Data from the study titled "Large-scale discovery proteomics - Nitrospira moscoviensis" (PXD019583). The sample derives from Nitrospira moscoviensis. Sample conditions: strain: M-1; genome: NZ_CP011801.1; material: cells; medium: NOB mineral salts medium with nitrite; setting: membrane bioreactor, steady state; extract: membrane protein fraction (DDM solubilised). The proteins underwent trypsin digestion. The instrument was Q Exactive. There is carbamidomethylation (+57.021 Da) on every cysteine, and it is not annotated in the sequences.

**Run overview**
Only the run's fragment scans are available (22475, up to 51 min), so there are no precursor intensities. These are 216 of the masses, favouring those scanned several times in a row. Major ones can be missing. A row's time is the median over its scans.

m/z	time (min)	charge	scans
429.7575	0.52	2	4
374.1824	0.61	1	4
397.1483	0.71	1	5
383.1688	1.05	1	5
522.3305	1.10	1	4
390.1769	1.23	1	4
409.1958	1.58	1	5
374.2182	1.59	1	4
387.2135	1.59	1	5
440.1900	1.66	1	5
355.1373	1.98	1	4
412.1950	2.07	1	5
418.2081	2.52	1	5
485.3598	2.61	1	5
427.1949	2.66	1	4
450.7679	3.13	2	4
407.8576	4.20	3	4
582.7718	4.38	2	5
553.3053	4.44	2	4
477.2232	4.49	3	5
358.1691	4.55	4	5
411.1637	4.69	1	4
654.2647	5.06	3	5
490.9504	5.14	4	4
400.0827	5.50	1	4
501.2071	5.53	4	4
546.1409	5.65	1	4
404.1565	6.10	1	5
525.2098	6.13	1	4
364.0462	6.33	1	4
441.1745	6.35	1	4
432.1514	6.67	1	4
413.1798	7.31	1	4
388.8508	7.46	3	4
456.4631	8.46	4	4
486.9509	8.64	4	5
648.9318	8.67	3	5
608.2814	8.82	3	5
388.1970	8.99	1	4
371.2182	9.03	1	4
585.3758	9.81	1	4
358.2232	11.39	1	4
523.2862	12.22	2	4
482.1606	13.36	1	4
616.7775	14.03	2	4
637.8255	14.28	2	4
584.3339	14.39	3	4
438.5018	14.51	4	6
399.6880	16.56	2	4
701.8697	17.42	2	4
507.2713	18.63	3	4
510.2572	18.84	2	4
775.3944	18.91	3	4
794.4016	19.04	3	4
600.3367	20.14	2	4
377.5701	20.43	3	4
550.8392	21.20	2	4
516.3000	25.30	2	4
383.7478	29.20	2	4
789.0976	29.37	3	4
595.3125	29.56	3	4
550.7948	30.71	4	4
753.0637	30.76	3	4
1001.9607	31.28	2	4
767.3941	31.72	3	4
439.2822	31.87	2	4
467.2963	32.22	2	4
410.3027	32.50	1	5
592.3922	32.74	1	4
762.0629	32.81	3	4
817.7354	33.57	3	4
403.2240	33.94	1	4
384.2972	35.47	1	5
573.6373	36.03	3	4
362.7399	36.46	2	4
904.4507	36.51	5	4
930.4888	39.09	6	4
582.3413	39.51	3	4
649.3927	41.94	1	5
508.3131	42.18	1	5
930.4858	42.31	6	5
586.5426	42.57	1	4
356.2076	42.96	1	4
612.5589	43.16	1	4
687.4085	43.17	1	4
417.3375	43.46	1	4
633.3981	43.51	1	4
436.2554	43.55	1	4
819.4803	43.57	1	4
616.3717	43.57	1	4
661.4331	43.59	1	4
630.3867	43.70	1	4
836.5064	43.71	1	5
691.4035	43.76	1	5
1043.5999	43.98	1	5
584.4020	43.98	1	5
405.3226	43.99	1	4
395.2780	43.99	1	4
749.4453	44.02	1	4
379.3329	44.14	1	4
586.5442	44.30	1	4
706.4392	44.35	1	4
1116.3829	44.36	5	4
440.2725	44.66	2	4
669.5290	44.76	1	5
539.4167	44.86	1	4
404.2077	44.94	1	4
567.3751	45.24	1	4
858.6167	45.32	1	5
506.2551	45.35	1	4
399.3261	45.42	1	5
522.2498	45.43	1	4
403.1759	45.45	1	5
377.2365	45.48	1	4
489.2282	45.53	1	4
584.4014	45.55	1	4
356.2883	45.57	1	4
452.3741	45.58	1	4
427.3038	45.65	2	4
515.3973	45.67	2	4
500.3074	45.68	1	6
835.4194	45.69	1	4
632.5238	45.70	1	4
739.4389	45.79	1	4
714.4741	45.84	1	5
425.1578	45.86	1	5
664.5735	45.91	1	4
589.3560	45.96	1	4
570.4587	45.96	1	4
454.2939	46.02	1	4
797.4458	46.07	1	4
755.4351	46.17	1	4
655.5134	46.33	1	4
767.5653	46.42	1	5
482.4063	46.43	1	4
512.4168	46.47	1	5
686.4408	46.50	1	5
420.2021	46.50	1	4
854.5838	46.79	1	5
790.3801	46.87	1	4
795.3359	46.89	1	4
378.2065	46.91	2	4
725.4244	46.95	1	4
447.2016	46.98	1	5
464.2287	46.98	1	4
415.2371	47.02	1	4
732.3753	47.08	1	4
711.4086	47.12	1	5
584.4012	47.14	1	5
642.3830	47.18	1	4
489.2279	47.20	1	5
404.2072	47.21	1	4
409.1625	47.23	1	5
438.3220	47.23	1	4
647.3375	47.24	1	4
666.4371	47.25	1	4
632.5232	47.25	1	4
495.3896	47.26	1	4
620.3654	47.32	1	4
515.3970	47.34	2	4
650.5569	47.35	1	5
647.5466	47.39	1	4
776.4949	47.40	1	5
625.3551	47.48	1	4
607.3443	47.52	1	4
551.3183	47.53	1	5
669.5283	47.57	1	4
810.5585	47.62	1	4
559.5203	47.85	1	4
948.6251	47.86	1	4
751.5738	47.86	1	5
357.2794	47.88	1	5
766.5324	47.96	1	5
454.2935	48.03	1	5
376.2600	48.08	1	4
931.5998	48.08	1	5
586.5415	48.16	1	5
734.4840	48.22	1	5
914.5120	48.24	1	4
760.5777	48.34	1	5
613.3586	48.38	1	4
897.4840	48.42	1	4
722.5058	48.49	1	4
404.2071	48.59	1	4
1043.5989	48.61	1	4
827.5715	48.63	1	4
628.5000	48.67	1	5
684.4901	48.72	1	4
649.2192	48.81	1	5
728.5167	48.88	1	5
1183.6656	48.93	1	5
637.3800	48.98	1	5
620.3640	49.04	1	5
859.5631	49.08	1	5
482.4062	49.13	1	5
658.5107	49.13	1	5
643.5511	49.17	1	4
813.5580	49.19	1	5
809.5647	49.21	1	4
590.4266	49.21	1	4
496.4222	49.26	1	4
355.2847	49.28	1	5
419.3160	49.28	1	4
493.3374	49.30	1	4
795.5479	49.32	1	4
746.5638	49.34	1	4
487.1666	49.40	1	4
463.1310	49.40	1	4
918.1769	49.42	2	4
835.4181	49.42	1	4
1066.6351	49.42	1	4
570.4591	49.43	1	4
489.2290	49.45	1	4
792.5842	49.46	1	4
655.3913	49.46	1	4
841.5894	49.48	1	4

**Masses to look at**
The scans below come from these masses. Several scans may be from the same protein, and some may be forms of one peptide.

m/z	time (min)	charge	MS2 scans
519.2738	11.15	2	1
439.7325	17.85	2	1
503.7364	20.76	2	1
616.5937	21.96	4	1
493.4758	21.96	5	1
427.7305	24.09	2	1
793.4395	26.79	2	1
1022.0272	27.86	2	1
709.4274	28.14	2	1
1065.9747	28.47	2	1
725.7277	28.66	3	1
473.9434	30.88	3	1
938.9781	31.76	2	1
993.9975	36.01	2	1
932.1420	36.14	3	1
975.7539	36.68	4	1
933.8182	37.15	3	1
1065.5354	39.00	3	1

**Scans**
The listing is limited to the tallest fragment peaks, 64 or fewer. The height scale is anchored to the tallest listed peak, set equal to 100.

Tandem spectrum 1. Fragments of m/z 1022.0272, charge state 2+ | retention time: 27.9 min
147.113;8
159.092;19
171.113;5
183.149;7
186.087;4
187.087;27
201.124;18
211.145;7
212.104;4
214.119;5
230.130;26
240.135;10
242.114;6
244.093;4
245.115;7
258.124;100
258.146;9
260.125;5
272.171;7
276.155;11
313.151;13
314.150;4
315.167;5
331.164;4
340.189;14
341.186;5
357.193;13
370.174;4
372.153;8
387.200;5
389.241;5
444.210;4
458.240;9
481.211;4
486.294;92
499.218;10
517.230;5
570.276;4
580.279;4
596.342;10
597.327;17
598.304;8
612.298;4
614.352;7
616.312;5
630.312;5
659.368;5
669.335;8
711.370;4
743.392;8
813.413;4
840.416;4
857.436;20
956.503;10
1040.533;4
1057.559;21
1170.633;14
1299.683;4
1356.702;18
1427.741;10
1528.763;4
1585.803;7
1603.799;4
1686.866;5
Interpreted peaks:
258.124 b2
486.294 y4
230.130 a2
1057.559 y9
857.436 y7
159.092 immonium W
1356.702 y12
201.124 int. VT
597.327 y5-NH3
1170.633 y10
340.189 int. PLE
357.193 b3
276.155 y2
956.503 y8
596.342 y5-H2O
1427.741 y13
458.240 b4
258.146 y2-H2O
743.392 y6
372.153 int. NEQ
598.304 b6-H2O
669.335 b7-H2O
147.113 y1
614.352 y5
211.145 int. PL
1585.803 y15
183.149 int. PL-CO
242.114 int. TGT-H2O
260.125 int. TGT
1686.866 y16
315.167 int. TVN
616.312 b6
389.241 y3
214.119 int. VN
840.416 y7-NH3
1299.683 y11
1040.533 y9-NH3
444.210 int. TVNE
244.093 int. NE
1528.763 y14
331.164 int. TGTA
Proposed sequence: AWVTGTAGEITVNEQPLEK
Estimated confidence: 99%
Source protein: Small ribosomal subunit protein uS9 (rpsI, A0A0K2GB35)

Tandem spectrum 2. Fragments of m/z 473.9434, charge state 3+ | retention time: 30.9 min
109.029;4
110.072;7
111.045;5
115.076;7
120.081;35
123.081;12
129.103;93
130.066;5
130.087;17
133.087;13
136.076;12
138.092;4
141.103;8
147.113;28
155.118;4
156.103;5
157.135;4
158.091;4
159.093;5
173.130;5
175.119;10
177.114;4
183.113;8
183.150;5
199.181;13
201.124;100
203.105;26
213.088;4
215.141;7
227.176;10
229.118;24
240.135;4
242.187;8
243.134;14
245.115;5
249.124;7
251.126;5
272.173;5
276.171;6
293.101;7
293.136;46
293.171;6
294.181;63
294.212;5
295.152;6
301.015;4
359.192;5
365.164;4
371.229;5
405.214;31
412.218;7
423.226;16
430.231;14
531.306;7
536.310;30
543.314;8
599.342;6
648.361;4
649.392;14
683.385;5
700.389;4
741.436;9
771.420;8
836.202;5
Interpreted peaks:
201.124 a2
129.103 y1-H2O
294.181 y2
120.081 immonium F
405.214 y3-H2O
536.310 y4
147.113 y1
229.118 b2
130.087 y1-NH3
423.226 y3
649.392 y5
243.134 int. LE
430.231 int. KETA
199.181 int. LI-CO
227.176 int. LI
242.187 int. IK
771.420 b7
215.141 int. LE-CO
276.171 y2-H2O
599.342 b5
371.229 int. IKE
359.192 int. KET
700.389 b6
Proposed sequence: DLIKETALLEFK
Estimated confidence: 99%
Source protein: Protein translocase subunit SecD (secD, A0A0K2GGE0)

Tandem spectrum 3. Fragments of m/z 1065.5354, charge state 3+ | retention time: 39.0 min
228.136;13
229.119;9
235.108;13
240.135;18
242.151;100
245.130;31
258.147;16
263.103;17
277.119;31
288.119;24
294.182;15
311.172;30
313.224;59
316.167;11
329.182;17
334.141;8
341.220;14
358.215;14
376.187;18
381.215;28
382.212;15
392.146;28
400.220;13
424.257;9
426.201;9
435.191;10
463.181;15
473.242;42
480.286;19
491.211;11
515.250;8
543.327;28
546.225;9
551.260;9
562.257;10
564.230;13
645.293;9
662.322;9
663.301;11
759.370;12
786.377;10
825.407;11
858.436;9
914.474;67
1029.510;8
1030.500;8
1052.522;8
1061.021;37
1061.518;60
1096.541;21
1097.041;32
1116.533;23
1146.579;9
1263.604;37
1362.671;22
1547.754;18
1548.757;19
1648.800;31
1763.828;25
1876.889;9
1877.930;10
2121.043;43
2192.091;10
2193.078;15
Interpreted peaks:
242.151 b3
914.474 y7
1061.518 y18++ isotope
313.224 a4
2121.043 y18
473.242 int. PFLD
1061.021 y18++
1263.604 y10
1097.041 y19++ isotope
1648.800 y14
245.130 int. PF
277.119 int. FE
392.146 int. DFE
381.215 y3
1763.828 y15
288.119 int. TAD
1116.533 y9
1362.671 y11
1096.541 y19++
1548.757 y13 isotope
480.286 y4
1547.754 y13
240.135 int. GVT-H2O
376.187 int. FEV
329.182 int. AGVT
263.103 int. DF
258.147 int. GVT
2193.078 y19 isotope
294.182 y2
463.181 int. ADFE
358.215 int. PFL
341.220 b4
235.108 int. FS
228.136 int. QV
316.167 int. APF
2192.091 y19
435.191 int. TADF
229.119 int. EV
424.257 b5-H2O
1029.510 y8
334.141 int. ADF
515.250 y8++
Proposed sequence: IAGVTADFEVAPFLDTGQVFSDYRDVSFK
Estimated confidence: 99%
Source protein: Putative Surface antigen D15 (NITMOv2_0725, A0A0K2G862)

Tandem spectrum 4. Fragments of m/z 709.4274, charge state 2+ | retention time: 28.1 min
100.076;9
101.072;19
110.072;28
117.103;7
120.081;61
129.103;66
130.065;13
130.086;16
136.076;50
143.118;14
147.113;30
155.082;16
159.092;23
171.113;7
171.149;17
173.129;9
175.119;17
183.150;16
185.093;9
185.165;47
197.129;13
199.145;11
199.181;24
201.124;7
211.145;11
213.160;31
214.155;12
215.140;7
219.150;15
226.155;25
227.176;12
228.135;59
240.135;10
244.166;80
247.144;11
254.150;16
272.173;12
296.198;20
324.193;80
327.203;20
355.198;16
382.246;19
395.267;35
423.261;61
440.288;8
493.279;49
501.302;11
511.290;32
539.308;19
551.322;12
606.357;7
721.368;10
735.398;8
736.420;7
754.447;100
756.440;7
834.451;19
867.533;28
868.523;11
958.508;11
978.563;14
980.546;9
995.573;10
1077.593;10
Interpreted peaks:
754.447 y7
324.193 b3
244.166 y2
129.103 y1-H2O
423.261 b4
395.267 a4
511.290 int. PGVKE
147.113 y1
867.533 y8
226.155 y2-H2O
327.203 int. VVQ
296.198 a3
382.246 int. PGVK
101.072 immonium Q
254.150 int. PGV
130.086 y1-NH3
355.198 y3-H2O
978.563 y9-NH3
197.129 a2
551.322 b5
501.302 y4
440.288 int. IVVQ
Proposed sequence: (-17.03)-QIVVQLPGVKEPK
Estimated confidence: 99%
Source protein: Protein translocase subunit SecD (secD, A0A0K2GGE0)

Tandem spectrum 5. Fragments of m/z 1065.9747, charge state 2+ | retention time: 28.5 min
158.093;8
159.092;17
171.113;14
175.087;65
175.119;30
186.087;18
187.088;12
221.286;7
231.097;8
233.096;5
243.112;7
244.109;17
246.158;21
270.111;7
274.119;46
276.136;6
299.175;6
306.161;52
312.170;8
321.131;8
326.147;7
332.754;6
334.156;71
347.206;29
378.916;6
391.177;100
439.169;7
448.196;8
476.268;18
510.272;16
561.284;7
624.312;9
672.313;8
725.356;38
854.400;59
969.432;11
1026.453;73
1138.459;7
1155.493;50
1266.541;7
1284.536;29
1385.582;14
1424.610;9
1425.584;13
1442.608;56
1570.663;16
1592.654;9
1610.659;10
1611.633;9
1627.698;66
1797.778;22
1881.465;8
Interpreted peaks:
391.177 b3
1026.453 y9
334.156 b2
1627.698 y15
854.400 y7
1442.608 y13
306.161 a2
1155.493 y10
725.356 y6
175.119 y1
347.206 y3
1284.536 y11
1797.778 y17
246.158 y2
186.087 int. GQ
159.092 immonium W
244.109 int. WG
1570.663 y14
510.272 y4
171.113 int. GI
1385.582 y12
1425.584 y13-NH3
969.432 y8
1610.659 y15-NH3
624.312 y5
1424.610 y13-H2O
231.097 int. TE
672.313 b6-NH3
158.093 y1-NH3
1138.459 y10-NH3
561.284 b5
Proposed sequence: FWGIGQGTEEGDETNYTAR
Estimated confidence: 99%
Source protein: Putative Surface antigen D15 (NITMOv2_0725, A0A0K2G862)

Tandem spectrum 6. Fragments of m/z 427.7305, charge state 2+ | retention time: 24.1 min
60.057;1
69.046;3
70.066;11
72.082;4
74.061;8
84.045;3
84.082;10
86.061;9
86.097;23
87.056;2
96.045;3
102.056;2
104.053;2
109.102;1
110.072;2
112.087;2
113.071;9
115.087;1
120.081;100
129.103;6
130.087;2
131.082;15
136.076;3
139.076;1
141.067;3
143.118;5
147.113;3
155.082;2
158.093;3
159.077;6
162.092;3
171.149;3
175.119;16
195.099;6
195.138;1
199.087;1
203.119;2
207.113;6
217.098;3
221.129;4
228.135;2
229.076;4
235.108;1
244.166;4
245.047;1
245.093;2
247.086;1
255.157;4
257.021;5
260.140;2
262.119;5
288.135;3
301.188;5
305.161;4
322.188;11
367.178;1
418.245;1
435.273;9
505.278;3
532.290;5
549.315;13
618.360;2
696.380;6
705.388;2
Interpreted peaks:
120.081 immonium F
86.097 immonium L/I
175.119 y1
131.082 a2
549.315 y4
322.188 y2
435.273 y3
74.061 immonium T
159.077 b2
696.380 y5
262.119 int. FN
532.290 y4-NH3
305.161 y2-NH3
288.135 b3-H2O
141.067 b2-H2O
158.093 y1-NH3
112.087 immonium R-NH3
228.135 int. NL
87.056 immonium N
418.245 y3-NH3
Proposed sequence: GTFNLFR
Estimated confidence: 99%
Source protein: Putative Surface antigen D15 (NITMOv2_0725, A0A0K2G862)

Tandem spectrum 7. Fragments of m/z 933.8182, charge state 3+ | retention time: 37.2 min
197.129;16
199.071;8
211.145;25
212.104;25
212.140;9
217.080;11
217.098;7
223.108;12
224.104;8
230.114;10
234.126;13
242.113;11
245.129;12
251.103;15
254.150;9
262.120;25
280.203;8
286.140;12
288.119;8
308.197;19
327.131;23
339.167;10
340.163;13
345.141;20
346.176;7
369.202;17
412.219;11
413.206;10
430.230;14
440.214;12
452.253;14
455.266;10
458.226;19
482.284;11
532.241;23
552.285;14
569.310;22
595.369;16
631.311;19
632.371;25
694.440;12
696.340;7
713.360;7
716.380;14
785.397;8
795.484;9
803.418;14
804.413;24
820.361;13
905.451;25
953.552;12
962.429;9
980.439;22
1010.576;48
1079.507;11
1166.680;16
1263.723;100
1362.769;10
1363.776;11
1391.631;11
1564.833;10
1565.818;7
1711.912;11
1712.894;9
Interpreted peaks:
1263.723 y13
1010.576 y10
211.145 int. LP
212.104 b3-H2O
632.371 y13++
327.131 b4-H2O
532.241 int. PFTGE
345.141 b4
631.311 int. PFTGEV
458.226 b5
369.202 y3
595.369 y5
197.129 int. VP
1166.680 y12
430.230 a5
953.552 y9
245.129 int. PF
440.214 b5-H2O
286.140 int. GEV
694.440 y6
482.284 y4
1363.776 y14 isotope
1711.912 y17
1564.833 y16
230.114 b3
1362.769 y14
795.484 y7
254.150 int. VPG
785.397 b8-H2O
288.119 int. ATD
346.176 int. PFT
Proposed sequence: GATDLPFTGEVFSDVPGVGGTTVIIGHR
Estimated confidence: 99%
Source protein: Putative Surface antigen D15 (NITMOv2_0725, A0A0K2G862)

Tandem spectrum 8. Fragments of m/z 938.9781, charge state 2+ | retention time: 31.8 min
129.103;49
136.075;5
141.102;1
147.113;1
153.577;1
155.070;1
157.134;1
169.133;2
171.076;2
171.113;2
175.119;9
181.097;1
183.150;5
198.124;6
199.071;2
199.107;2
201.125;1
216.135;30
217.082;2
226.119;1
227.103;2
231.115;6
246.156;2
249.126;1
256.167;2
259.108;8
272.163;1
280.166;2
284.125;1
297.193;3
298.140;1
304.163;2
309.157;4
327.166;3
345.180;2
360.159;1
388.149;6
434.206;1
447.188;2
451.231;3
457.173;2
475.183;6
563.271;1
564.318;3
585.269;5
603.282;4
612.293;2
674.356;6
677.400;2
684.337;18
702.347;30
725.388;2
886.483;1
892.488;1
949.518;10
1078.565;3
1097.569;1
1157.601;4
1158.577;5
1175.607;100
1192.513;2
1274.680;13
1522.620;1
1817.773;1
Interpreted peaks:
1175.607 y10
216.135 int. SK
702.347 b6
684.337 b6-H2O
1274.680 y11
949.518 y8
175.119 y1
259.108 b2
198.124 int. SK-H2O
388.149 b3
475.183 b4
674.356 a6
231.115 a2
1158.577 y10-NH3
585.269 b5-H2O
1157.601 y10-H2O
603.282 b5
451.231 y3
327.166 int. ESK-H2O
1078.565 y9
564.318 y4
217.082 int. ES
199.071 int. ES-H2O
677.400 y5
227.103 int. PE
345.180 int. ESK
304.163 y2
199.107 int. PE-CO
457.173 b4-H2O
447.188 a4
284.125 int. PEG
360.159 a3
434.206 y3-NH3
892.488 y7
Proposed sequence: (-17.03)-QFESKVPEGSQILFER
Estimated confidence: 99%
Source protein: Protein translocase subunit SecD (secD, A0A0K2GGE0)

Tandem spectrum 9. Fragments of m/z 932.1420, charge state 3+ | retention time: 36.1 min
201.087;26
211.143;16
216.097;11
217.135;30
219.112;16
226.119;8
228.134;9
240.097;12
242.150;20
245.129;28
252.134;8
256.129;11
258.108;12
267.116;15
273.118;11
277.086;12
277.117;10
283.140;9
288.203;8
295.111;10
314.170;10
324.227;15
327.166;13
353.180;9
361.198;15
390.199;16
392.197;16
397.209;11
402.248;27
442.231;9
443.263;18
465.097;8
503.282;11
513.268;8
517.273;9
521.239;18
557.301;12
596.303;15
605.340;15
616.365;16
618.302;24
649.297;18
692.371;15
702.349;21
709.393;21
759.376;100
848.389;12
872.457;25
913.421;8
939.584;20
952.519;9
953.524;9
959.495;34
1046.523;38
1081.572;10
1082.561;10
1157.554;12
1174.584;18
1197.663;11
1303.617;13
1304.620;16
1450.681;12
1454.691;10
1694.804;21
Interpreted peaks:
759.376 y7
1046.523 y10
959.495 y9
217.135 int. PF-CO
245.129 int. PF
402.248 y3
201.087 b2
872.457 y8
702.349 y6
1694.804 y15
709.393 b7-H2O
242.150 int. LQ
521.239 int. PFFE
649.297 int. PFFEQ
1174.584 y11
1304.620 y12 isotope
392.197 int. PFF
596.303 b6-H2O
1303.617 y12
1157.554 y11-NH3
1450.681 y13
240.097 int. EQ-H2O
258.108 int. EQ
273.118 int. GSQ
216.097 int. SQ
277.117 int. FE
314.170 b3
1081.572 b11-NH3
442.231 b4
228.134 int. QV
517.273 y4
513.268 b5
288.203 y2
Proposed sequence: AELQATIGSQVPFFEQSSLGGQDNLR via the M+2 peak
Estimated confidence: 98%
Source protein: Putative Surface antigen D15 (NITMOv2_0725, A0A0K2G862)

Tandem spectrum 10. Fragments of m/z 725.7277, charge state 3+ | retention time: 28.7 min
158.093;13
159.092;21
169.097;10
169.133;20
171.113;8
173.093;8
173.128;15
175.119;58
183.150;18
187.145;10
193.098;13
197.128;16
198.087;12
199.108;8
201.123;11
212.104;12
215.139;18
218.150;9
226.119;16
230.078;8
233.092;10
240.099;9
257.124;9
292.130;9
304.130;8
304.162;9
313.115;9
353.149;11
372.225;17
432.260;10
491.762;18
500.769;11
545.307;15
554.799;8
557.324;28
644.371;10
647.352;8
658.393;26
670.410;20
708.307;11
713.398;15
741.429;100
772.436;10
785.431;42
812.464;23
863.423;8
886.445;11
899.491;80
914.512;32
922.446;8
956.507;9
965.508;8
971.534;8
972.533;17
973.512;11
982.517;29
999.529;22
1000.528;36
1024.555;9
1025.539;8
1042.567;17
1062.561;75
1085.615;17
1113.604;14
Interpreted peaks:
741.429 y6
1062.561 y9
175.119 y1
785.431 b7
1000.528 b9
982.517 b9-H2O
557.324 b5
812.464 y7
670.410 b6
169.133 int. PV-CO
491.762 b9-H2O++
215.139 int. TI
972.533 a9
1085.615 a10
197.128 int. PV
545.307 y4
1113.604 b10
158.093 y1-NH3
500.769 b9++
644.371 y5
169.097 int. AP
187.145 int. TI-CO
304.162 y2
171.113 int. AV
230.078 int. DN
Proposed sequence: RMAVVLDNTIYSAPVIQER
Estimated confidence: 99%
Source protein: Protein translocase subunit SecD (secD, A0A0K2GGE0)

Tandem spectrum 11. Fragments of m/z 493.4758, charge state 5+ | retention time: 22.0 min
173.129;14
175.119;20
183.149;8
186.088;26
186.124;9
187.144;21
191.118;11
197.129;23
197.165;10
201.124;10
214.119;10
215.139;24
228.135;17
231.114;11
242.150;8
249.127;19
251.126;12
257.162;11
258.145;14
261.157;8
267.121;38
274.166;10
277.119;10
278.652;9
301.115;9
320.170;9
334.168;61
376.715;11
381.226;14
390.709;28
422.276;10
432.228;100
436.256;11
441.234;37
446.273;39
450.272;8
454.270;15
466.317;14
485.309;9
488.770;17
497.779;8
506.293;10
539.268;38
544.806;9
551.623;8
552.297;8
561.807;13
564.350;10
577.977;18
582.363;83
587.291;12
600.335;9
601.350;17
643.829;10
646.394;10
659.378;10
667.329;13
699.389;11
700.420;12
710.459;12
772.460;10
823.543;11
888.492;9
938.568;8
Interpreted peaks:
432.228 b8-H2O++
582.363 y5
334.168 b6++
539.268 b5
441.234 b8++
390.709 b7++
186.088 int. AN
215.139 int. IT
197.129 int. IT-H2O
187.144 int. IT-CO
488.770 b9-H2O++
454.270 int. DLKP
258.145 y2-NH3
561.807 b10++
667.329 b6
710.459 y6
823.543 y7
436.256 int. PPIQ
257.162 y2-H2O
485.309 y4
301.115 int. NAD
938.568 y8
242.150 int. QI
497.779 b9++
Proposed sequence: RTGSHQITIQFANADLKPPIQK
Estimated confidence: 99%
Source protein: Protein translocase subunit SecD (secD, A0A0K2GGE0)

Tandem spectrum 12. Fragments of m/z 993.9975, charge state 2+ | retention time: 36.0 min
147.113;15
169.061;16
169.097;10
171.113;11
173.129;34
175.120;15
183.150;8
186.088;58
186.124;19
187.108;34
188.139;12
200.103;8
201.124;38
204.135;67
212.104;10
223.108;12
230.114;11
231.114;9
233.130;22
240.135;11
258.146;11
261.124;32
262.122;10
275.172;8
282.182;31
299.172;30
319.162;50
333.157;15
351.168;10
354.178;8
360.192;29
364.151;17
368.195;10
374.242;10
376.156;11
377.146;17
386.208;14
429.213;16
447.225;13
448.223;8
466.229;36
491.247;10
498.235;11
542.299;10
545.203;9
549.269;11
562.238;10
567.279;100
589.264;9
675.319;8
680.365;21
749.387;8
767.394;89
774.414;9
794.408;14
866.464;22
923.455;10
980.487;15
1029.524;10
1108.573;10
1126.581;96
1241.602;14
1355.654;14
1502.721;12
Interpreted peaks:
567.279 y5
1126.581 y10
767.394 y7
204.135 y2
186.088 int. GQ
319.162 y3
201.124 int. SI
466.229 y4
173.129 int. SI-CO
187.108 b2
261.124 int. PY
282.182 b3-H2O
299.172 int. IGQ
360.192 int. PYV
866.464 y8
233.130 int. PY-CO
680.365 y6
186.124 y2-H2O
364.151 int. TFD
377.146 int. FND
147.113 y1
333.157 int. GQF
1241.602 y11
1355.654 y12
386.208 int. SIGQ
447.225 int. PYVS
1502.721 y13
549.269 y5-H2O
171.113 int. IG
258.146 int. SIG
240.135 int. SIG-H2O
262.122 int. FN
1029.524 y9
169.097 b2-H2O
1108.573 y10-H2O
749.387 y7-H2O
448.223 y4-H2O
Proposed sequence: VSIGQFNDPYVSITFDGK
Estimated confidence: 99%
Source protein: Protein translocase subunit SecD (secD, A0A0K2GGE0)

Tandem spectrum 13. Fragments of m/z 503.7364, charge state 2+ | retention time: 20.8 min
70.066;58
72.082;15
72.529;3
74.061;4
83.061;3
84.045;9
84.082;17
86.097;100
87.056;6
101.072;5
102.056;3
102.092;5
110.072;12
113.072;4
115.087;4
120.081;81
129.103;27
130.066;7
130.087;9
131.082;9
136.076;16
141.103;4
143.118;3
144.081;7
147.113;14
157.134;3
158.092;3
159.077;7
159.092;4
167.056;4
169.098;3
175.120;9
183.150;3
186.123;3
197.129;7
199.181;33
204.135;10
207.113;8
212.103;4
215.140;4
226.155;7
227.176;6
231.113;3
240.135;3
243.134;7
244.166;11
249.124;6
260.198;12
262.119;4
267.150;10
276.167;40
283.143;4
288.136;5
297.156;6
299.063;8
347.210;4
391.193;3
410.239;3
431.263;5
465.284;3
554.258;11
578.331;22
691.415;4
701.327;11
Interpreted peaks:
120.081 immonium F
276.167 y2
136.076 immonium Y
554.258 y4
701.327 y5
175.120 y1
131.082 a2
159.077 b2
288.136 b3-H2O
74.061 immonium T
391.193 y3
158.092 y1-NH3
Proposed sequence: ASFFYDTR
Estimated confidence: 99%
Source protein: Putative Surface antigen D15 (NITMOv2_0725, A0A0K2G862)

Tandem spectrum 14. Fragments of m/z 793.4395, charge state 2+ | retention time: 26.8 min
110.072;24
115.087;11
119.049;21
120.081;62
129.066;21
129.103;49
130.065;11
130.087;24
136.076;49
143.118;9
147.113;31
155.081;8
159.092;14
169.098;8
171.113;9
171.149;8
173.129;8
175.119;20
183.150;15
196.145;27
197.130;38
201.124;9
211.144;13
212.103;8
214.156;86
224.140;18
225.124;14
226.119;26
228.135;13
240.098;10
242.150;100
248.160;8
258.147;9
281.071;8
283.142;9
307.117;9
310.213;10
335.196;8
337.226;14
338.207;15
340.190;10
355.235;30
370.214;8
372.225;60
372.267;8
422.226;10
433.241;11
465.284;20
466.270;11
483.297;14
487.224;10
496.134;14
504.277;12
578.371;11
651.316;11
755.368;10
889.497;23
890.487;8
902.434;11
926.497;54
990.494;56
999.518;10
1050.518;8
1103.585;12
Interpreted peaks:
242.150 b2
214.156 a2
990.494 y10
926.497 y10-CH4SO
129.103 y1-H2O
147.113 y1
355.235 b3
130.087 y1-NH3
465.284 b4-H2O
224.140 b2-H2O
338.207 b3-NH3
337.226 b3-H2O
483.297 b4
225.124 b2-NH3
504.277 y6
1103.585 y11
433.241 y5
466.270 b4-NH3
651.316 y7
578.371 b5-H2O
340.190 int. PLE
487.224 int. PLEM(+15.99)
Proposed sequence: QIIQLPLEM(+15.99)AGATGK
Estimated confidence: 99%
Source protein: Small ribosomal subunit protein uS9 (rpsI, A0A0K2GB35)

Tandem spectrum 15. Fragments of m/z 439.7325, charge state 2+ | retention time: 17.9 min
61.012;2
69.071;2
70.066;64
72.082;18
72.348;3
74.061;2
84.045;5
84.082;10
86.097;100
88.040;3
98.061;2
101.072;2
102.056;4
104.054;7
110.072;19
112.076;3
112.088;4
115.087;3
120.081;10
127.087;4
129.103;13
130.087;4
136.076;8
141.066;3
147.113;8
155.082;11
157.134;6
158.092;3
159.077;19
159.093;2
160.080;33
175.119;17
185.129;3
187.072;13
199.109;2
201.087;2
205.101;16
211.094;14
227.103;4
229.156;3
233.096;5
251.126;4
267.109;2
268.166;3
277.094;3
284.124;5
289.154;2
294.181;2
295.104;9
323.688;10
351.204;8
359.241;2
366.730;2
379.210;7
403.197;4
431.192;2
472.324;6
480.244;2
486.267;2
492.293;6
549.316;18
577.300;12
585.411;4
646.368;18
Interpreted peaks:
86.097 immonium L/I
70.066 immonium P
646.368 y6
549.316 y5
175.119 y1
205.101 a2
155.082 int. PG
323.688 y6++
120.081 immonium F
104.054 immonium M
379.210 y3
492.293 y4
233.096 b2
127.087 int. PG-CO
112.088 immonium R-NH3
158.092 y1-NH3
268.166 int. PGI
74.061 immonium T
199.109 int. TP
Proposed sequence: MTPGIGFR
Estimated confidence: 98%
Source protein: Putative Surface antigen D15 (NITMOv2_0725, A0A0K2G862)

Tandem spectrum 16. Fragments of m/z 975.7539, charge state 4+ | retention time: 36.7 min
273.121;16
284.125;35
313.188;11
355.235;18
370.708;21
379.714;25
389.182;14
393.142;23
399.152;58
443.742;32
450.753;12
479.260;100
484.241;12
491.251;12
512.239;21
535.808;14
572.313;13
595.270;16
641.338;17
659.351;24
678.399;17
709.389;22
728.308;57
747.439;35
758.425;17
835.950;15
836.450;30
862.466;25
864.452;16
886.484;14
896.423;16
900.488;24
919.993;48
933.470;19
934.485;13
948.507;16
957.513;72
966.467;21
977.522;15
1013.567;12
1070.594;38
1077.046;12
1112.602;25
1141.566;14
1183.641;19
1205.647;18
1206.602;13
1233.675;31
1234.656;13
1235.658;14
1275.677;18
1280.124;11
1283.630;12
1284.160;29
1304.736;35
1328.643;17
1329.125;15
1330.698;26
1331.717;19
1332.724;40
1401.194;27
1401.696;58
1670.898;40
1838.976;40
Interpreted peaks:
1401.696 y25++ isotope
1401.194 y25++
709.389 b7-H2O
933.470 y17++
678.399 y5
641.338 y11++
864.452 y7
1077.046 y20++
Proposed sequence: AELQATIGSQVPFFEQSSLGGQDNLRGFGADRFIDK via the M+1 peak
Estimated confidence: 45%
Close rivals: AELQATIGSQVPFFEQ(+0.98)SSLGGQDNLRGFGADRFIDK (15%)
Source protein: Putative Surface antigen D15 (NITMOv2_0725, A0A0K2G862), if the peptide is right

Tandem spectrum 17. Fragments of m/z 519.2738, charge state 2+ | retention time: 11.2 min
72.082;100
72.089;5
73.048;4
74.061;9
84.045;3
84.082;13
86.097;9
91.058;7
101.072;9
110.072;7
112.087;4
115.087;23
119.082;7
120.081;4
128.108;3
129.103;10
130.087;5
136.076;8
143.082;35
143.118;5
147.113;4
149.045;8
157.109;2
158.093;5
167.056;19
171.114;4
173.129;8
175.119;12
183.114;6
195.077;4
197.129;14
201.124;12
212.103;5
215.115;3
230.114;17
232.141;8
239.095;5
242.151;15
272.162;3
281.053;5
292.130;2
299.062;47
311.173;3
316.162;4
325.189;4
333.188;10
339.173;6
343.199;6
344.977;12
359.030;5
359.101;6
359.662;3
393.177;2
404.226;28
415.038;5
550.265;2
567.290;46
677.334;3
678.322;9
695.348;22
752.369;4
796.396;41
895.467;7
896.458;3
Interpreted peaks:
72.082 immonium V
567.290 y5
796.396 y7
143.082 b2
404.226 y4
115.087 a2
695.348 y6
230.114 int. TQ
242.151 b3
201.124 int. VT
175.119 y1
333.188 y3
678.322 y6-NH3
101.072 immonium Q
74.061 immonium T
173.129 int. VT-CO
232.141 y2
136.076 immonium Y
895.467 y8
339.173 y6-H2O++
343.199 b4
183.114 int. VT-H2O
143.118 int. AV-CO
212.103 int. TQ-H2O
158.093 y1-NH3
325.189 b4-H2O
171.114 int. AV
316.162 y3-NH3
112.087 immonium R-NH3
677.334 y6-H2O
84.045 immonium Q-NH3
272.162 int. AVT
215.115 y2-NH3
292.130 int. QY
550.265 y5-NH3
157.109 y1-H2O
393.177 int. TQY
Proposed sequence: AAVTQYATGR
Estimated confidence: 99%
Source protein: Small ribosomal subunit protein uS9 (rpsI, A0A0K2GB35)

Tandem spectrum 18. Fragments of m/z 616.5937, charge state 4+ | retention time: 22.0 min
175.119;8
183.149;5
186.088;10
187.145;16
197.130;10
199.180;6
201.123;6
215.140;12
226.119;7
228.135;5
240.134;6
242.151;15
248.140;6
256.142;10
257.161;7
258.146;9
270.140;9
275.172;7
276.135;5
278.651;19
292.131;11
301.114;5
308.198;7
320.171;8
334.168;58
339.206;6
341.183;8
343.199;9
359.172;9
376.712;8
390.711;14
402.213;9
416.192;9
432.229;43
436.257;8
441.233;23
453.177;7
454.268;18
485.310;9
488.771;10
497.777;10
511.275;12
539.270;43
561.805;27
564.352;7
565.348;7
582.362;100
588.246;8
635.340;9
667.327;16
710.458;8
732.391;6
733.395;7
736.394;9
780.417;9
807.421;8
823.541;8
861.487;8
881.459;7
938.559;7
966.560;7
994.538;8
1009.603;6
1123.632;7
The same neutral mass as scan 11, in a different charge state and at about the same time. The peaks in common include that scan's b8++, b9++, b10++, y4, y5, y6, y7 and y8.
Interpreted peaks:
582.362 y5
334.168 b6++
432.229 b8-H2O++
539.270 b5
561.805 b10++
441.233 b8++
454.268 int. DLKP
667.327 b6
187.145 int. IT-CO
242.151 int. QI
390.711 b7++
215.140 int. IT
511.275 a5
497.777 b9++
197.130 int. IT-H2O
186.088 int. AN
488.771 b9-H2O++
780.417 b7
485.310 y4
258.146 y2-NH3
402.213 b4
343.199 int. QIT
270.140 b5++
635.340 b11++
710.458 y6
436.257 int. PPIQ
994.538 b9
823.541 y7
308.198 int. PPI
938.559 y8
275.172 y2
257.161 y2-H2O
881.459 b8
248.140 int. QF-CO
339.206 int. PIQ
1009.603 y9
301.114 int. NAD
276.135 int. QF
Proposed sequence: RTGSHQITIQFANADLKPPIQK
Estimated confidence: 99%
Source protein: Protein translocase subunit SecD (secD, A0A0K2GGE0)

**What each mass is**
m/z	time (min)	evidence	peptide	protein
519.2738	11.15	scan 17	AAVTQYATGR	rpsI
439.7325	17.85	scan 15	MTPGIGFR	Putative Surface antigen D15 (A0A0K2G862)
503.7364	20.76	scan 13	ASFFYDTR	Putative Surface antigen D15 (A0A0K2G862)
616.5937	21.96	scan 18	RTGSHQITIQFANADLKPPIQK	secD
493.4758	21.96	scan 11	RTGSHQITIQFANADLKPPIQK	secD
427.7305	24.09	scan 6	GTFNLFR	Putative Surface antigen D15 (A0A0K2G862)
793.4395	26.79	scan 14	QIIQLPLEM(+15.99)AGATGK	rpsI
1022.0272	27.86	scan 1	AWVTGTAGEITVNEQPLEK	rpsI
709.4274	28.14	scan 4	(-17.03)-QIVVQLPGVKEPK	secD
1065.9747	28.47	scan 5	FWGIGQGTEEGDETNYTAR	Putative Surface antigen D15 (A0A0K2G862)
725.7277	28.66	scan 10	RMAVVLDNTIYSAPVIQER	secD
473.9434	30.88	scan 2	DLIKETALLEFK	secD
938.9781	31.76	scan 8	(-17.03)-QFESKVPEGSQILFER	secD
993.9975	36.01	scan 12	VSIGQFNDPYVSITFDGK	secD
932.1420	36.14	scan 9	AELQATIGSQVPFFEQSSLGGQDNLR via the M+2 peak	Putative Surface antigen D15 (A0A0K2G862)
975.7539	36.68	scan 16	AELQATIGSQVPFFEQSSLGGQDNLRGFGADRFIDK via the M+1 peak (only a guess)	Putative Surface antigen D15 (A0A0K2G862), if the peptide is right
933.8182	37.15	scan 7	GATDLPFTGEVFSDVPGVGGTTVIIGHR	Putative Surface antigen D15 (A0A0K2G862)
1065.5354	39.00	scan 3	IAGVTADFEVAPFLDTGQVFSDYRDVSFK	Putative Surface antigen D15 (A0A0K2G862)

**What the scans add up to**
- Scans 1, 14 and 17: 3 peptides of Small ribosomal subunit protein uS9 (rpsI, A0A0K2GB35). These scans cover residues 2-11, 19-37 and 46-60 of its 130 residues.
- Scans 2, 4, 8, 10, 11, 12 and 18: 6 peptides of Protein translocase subunit SecD (secD, A0A0K2GGE0). These scans cover residues 95-116, 181-193, 197-208, 235-250, 282-299 and 315-333 of its 547 residues.
- Scans 3, 5, 6, 7, 9, 13 and 15: 7 peptides of Putative Surface antigen D15 (NITMOv2_0725, A0A0K2G862). These scans cover residues 81-87, 139-157, 189-224, 278-303, 331-359 and 363-370 of its 400 residues. Scan 16 may belong here too.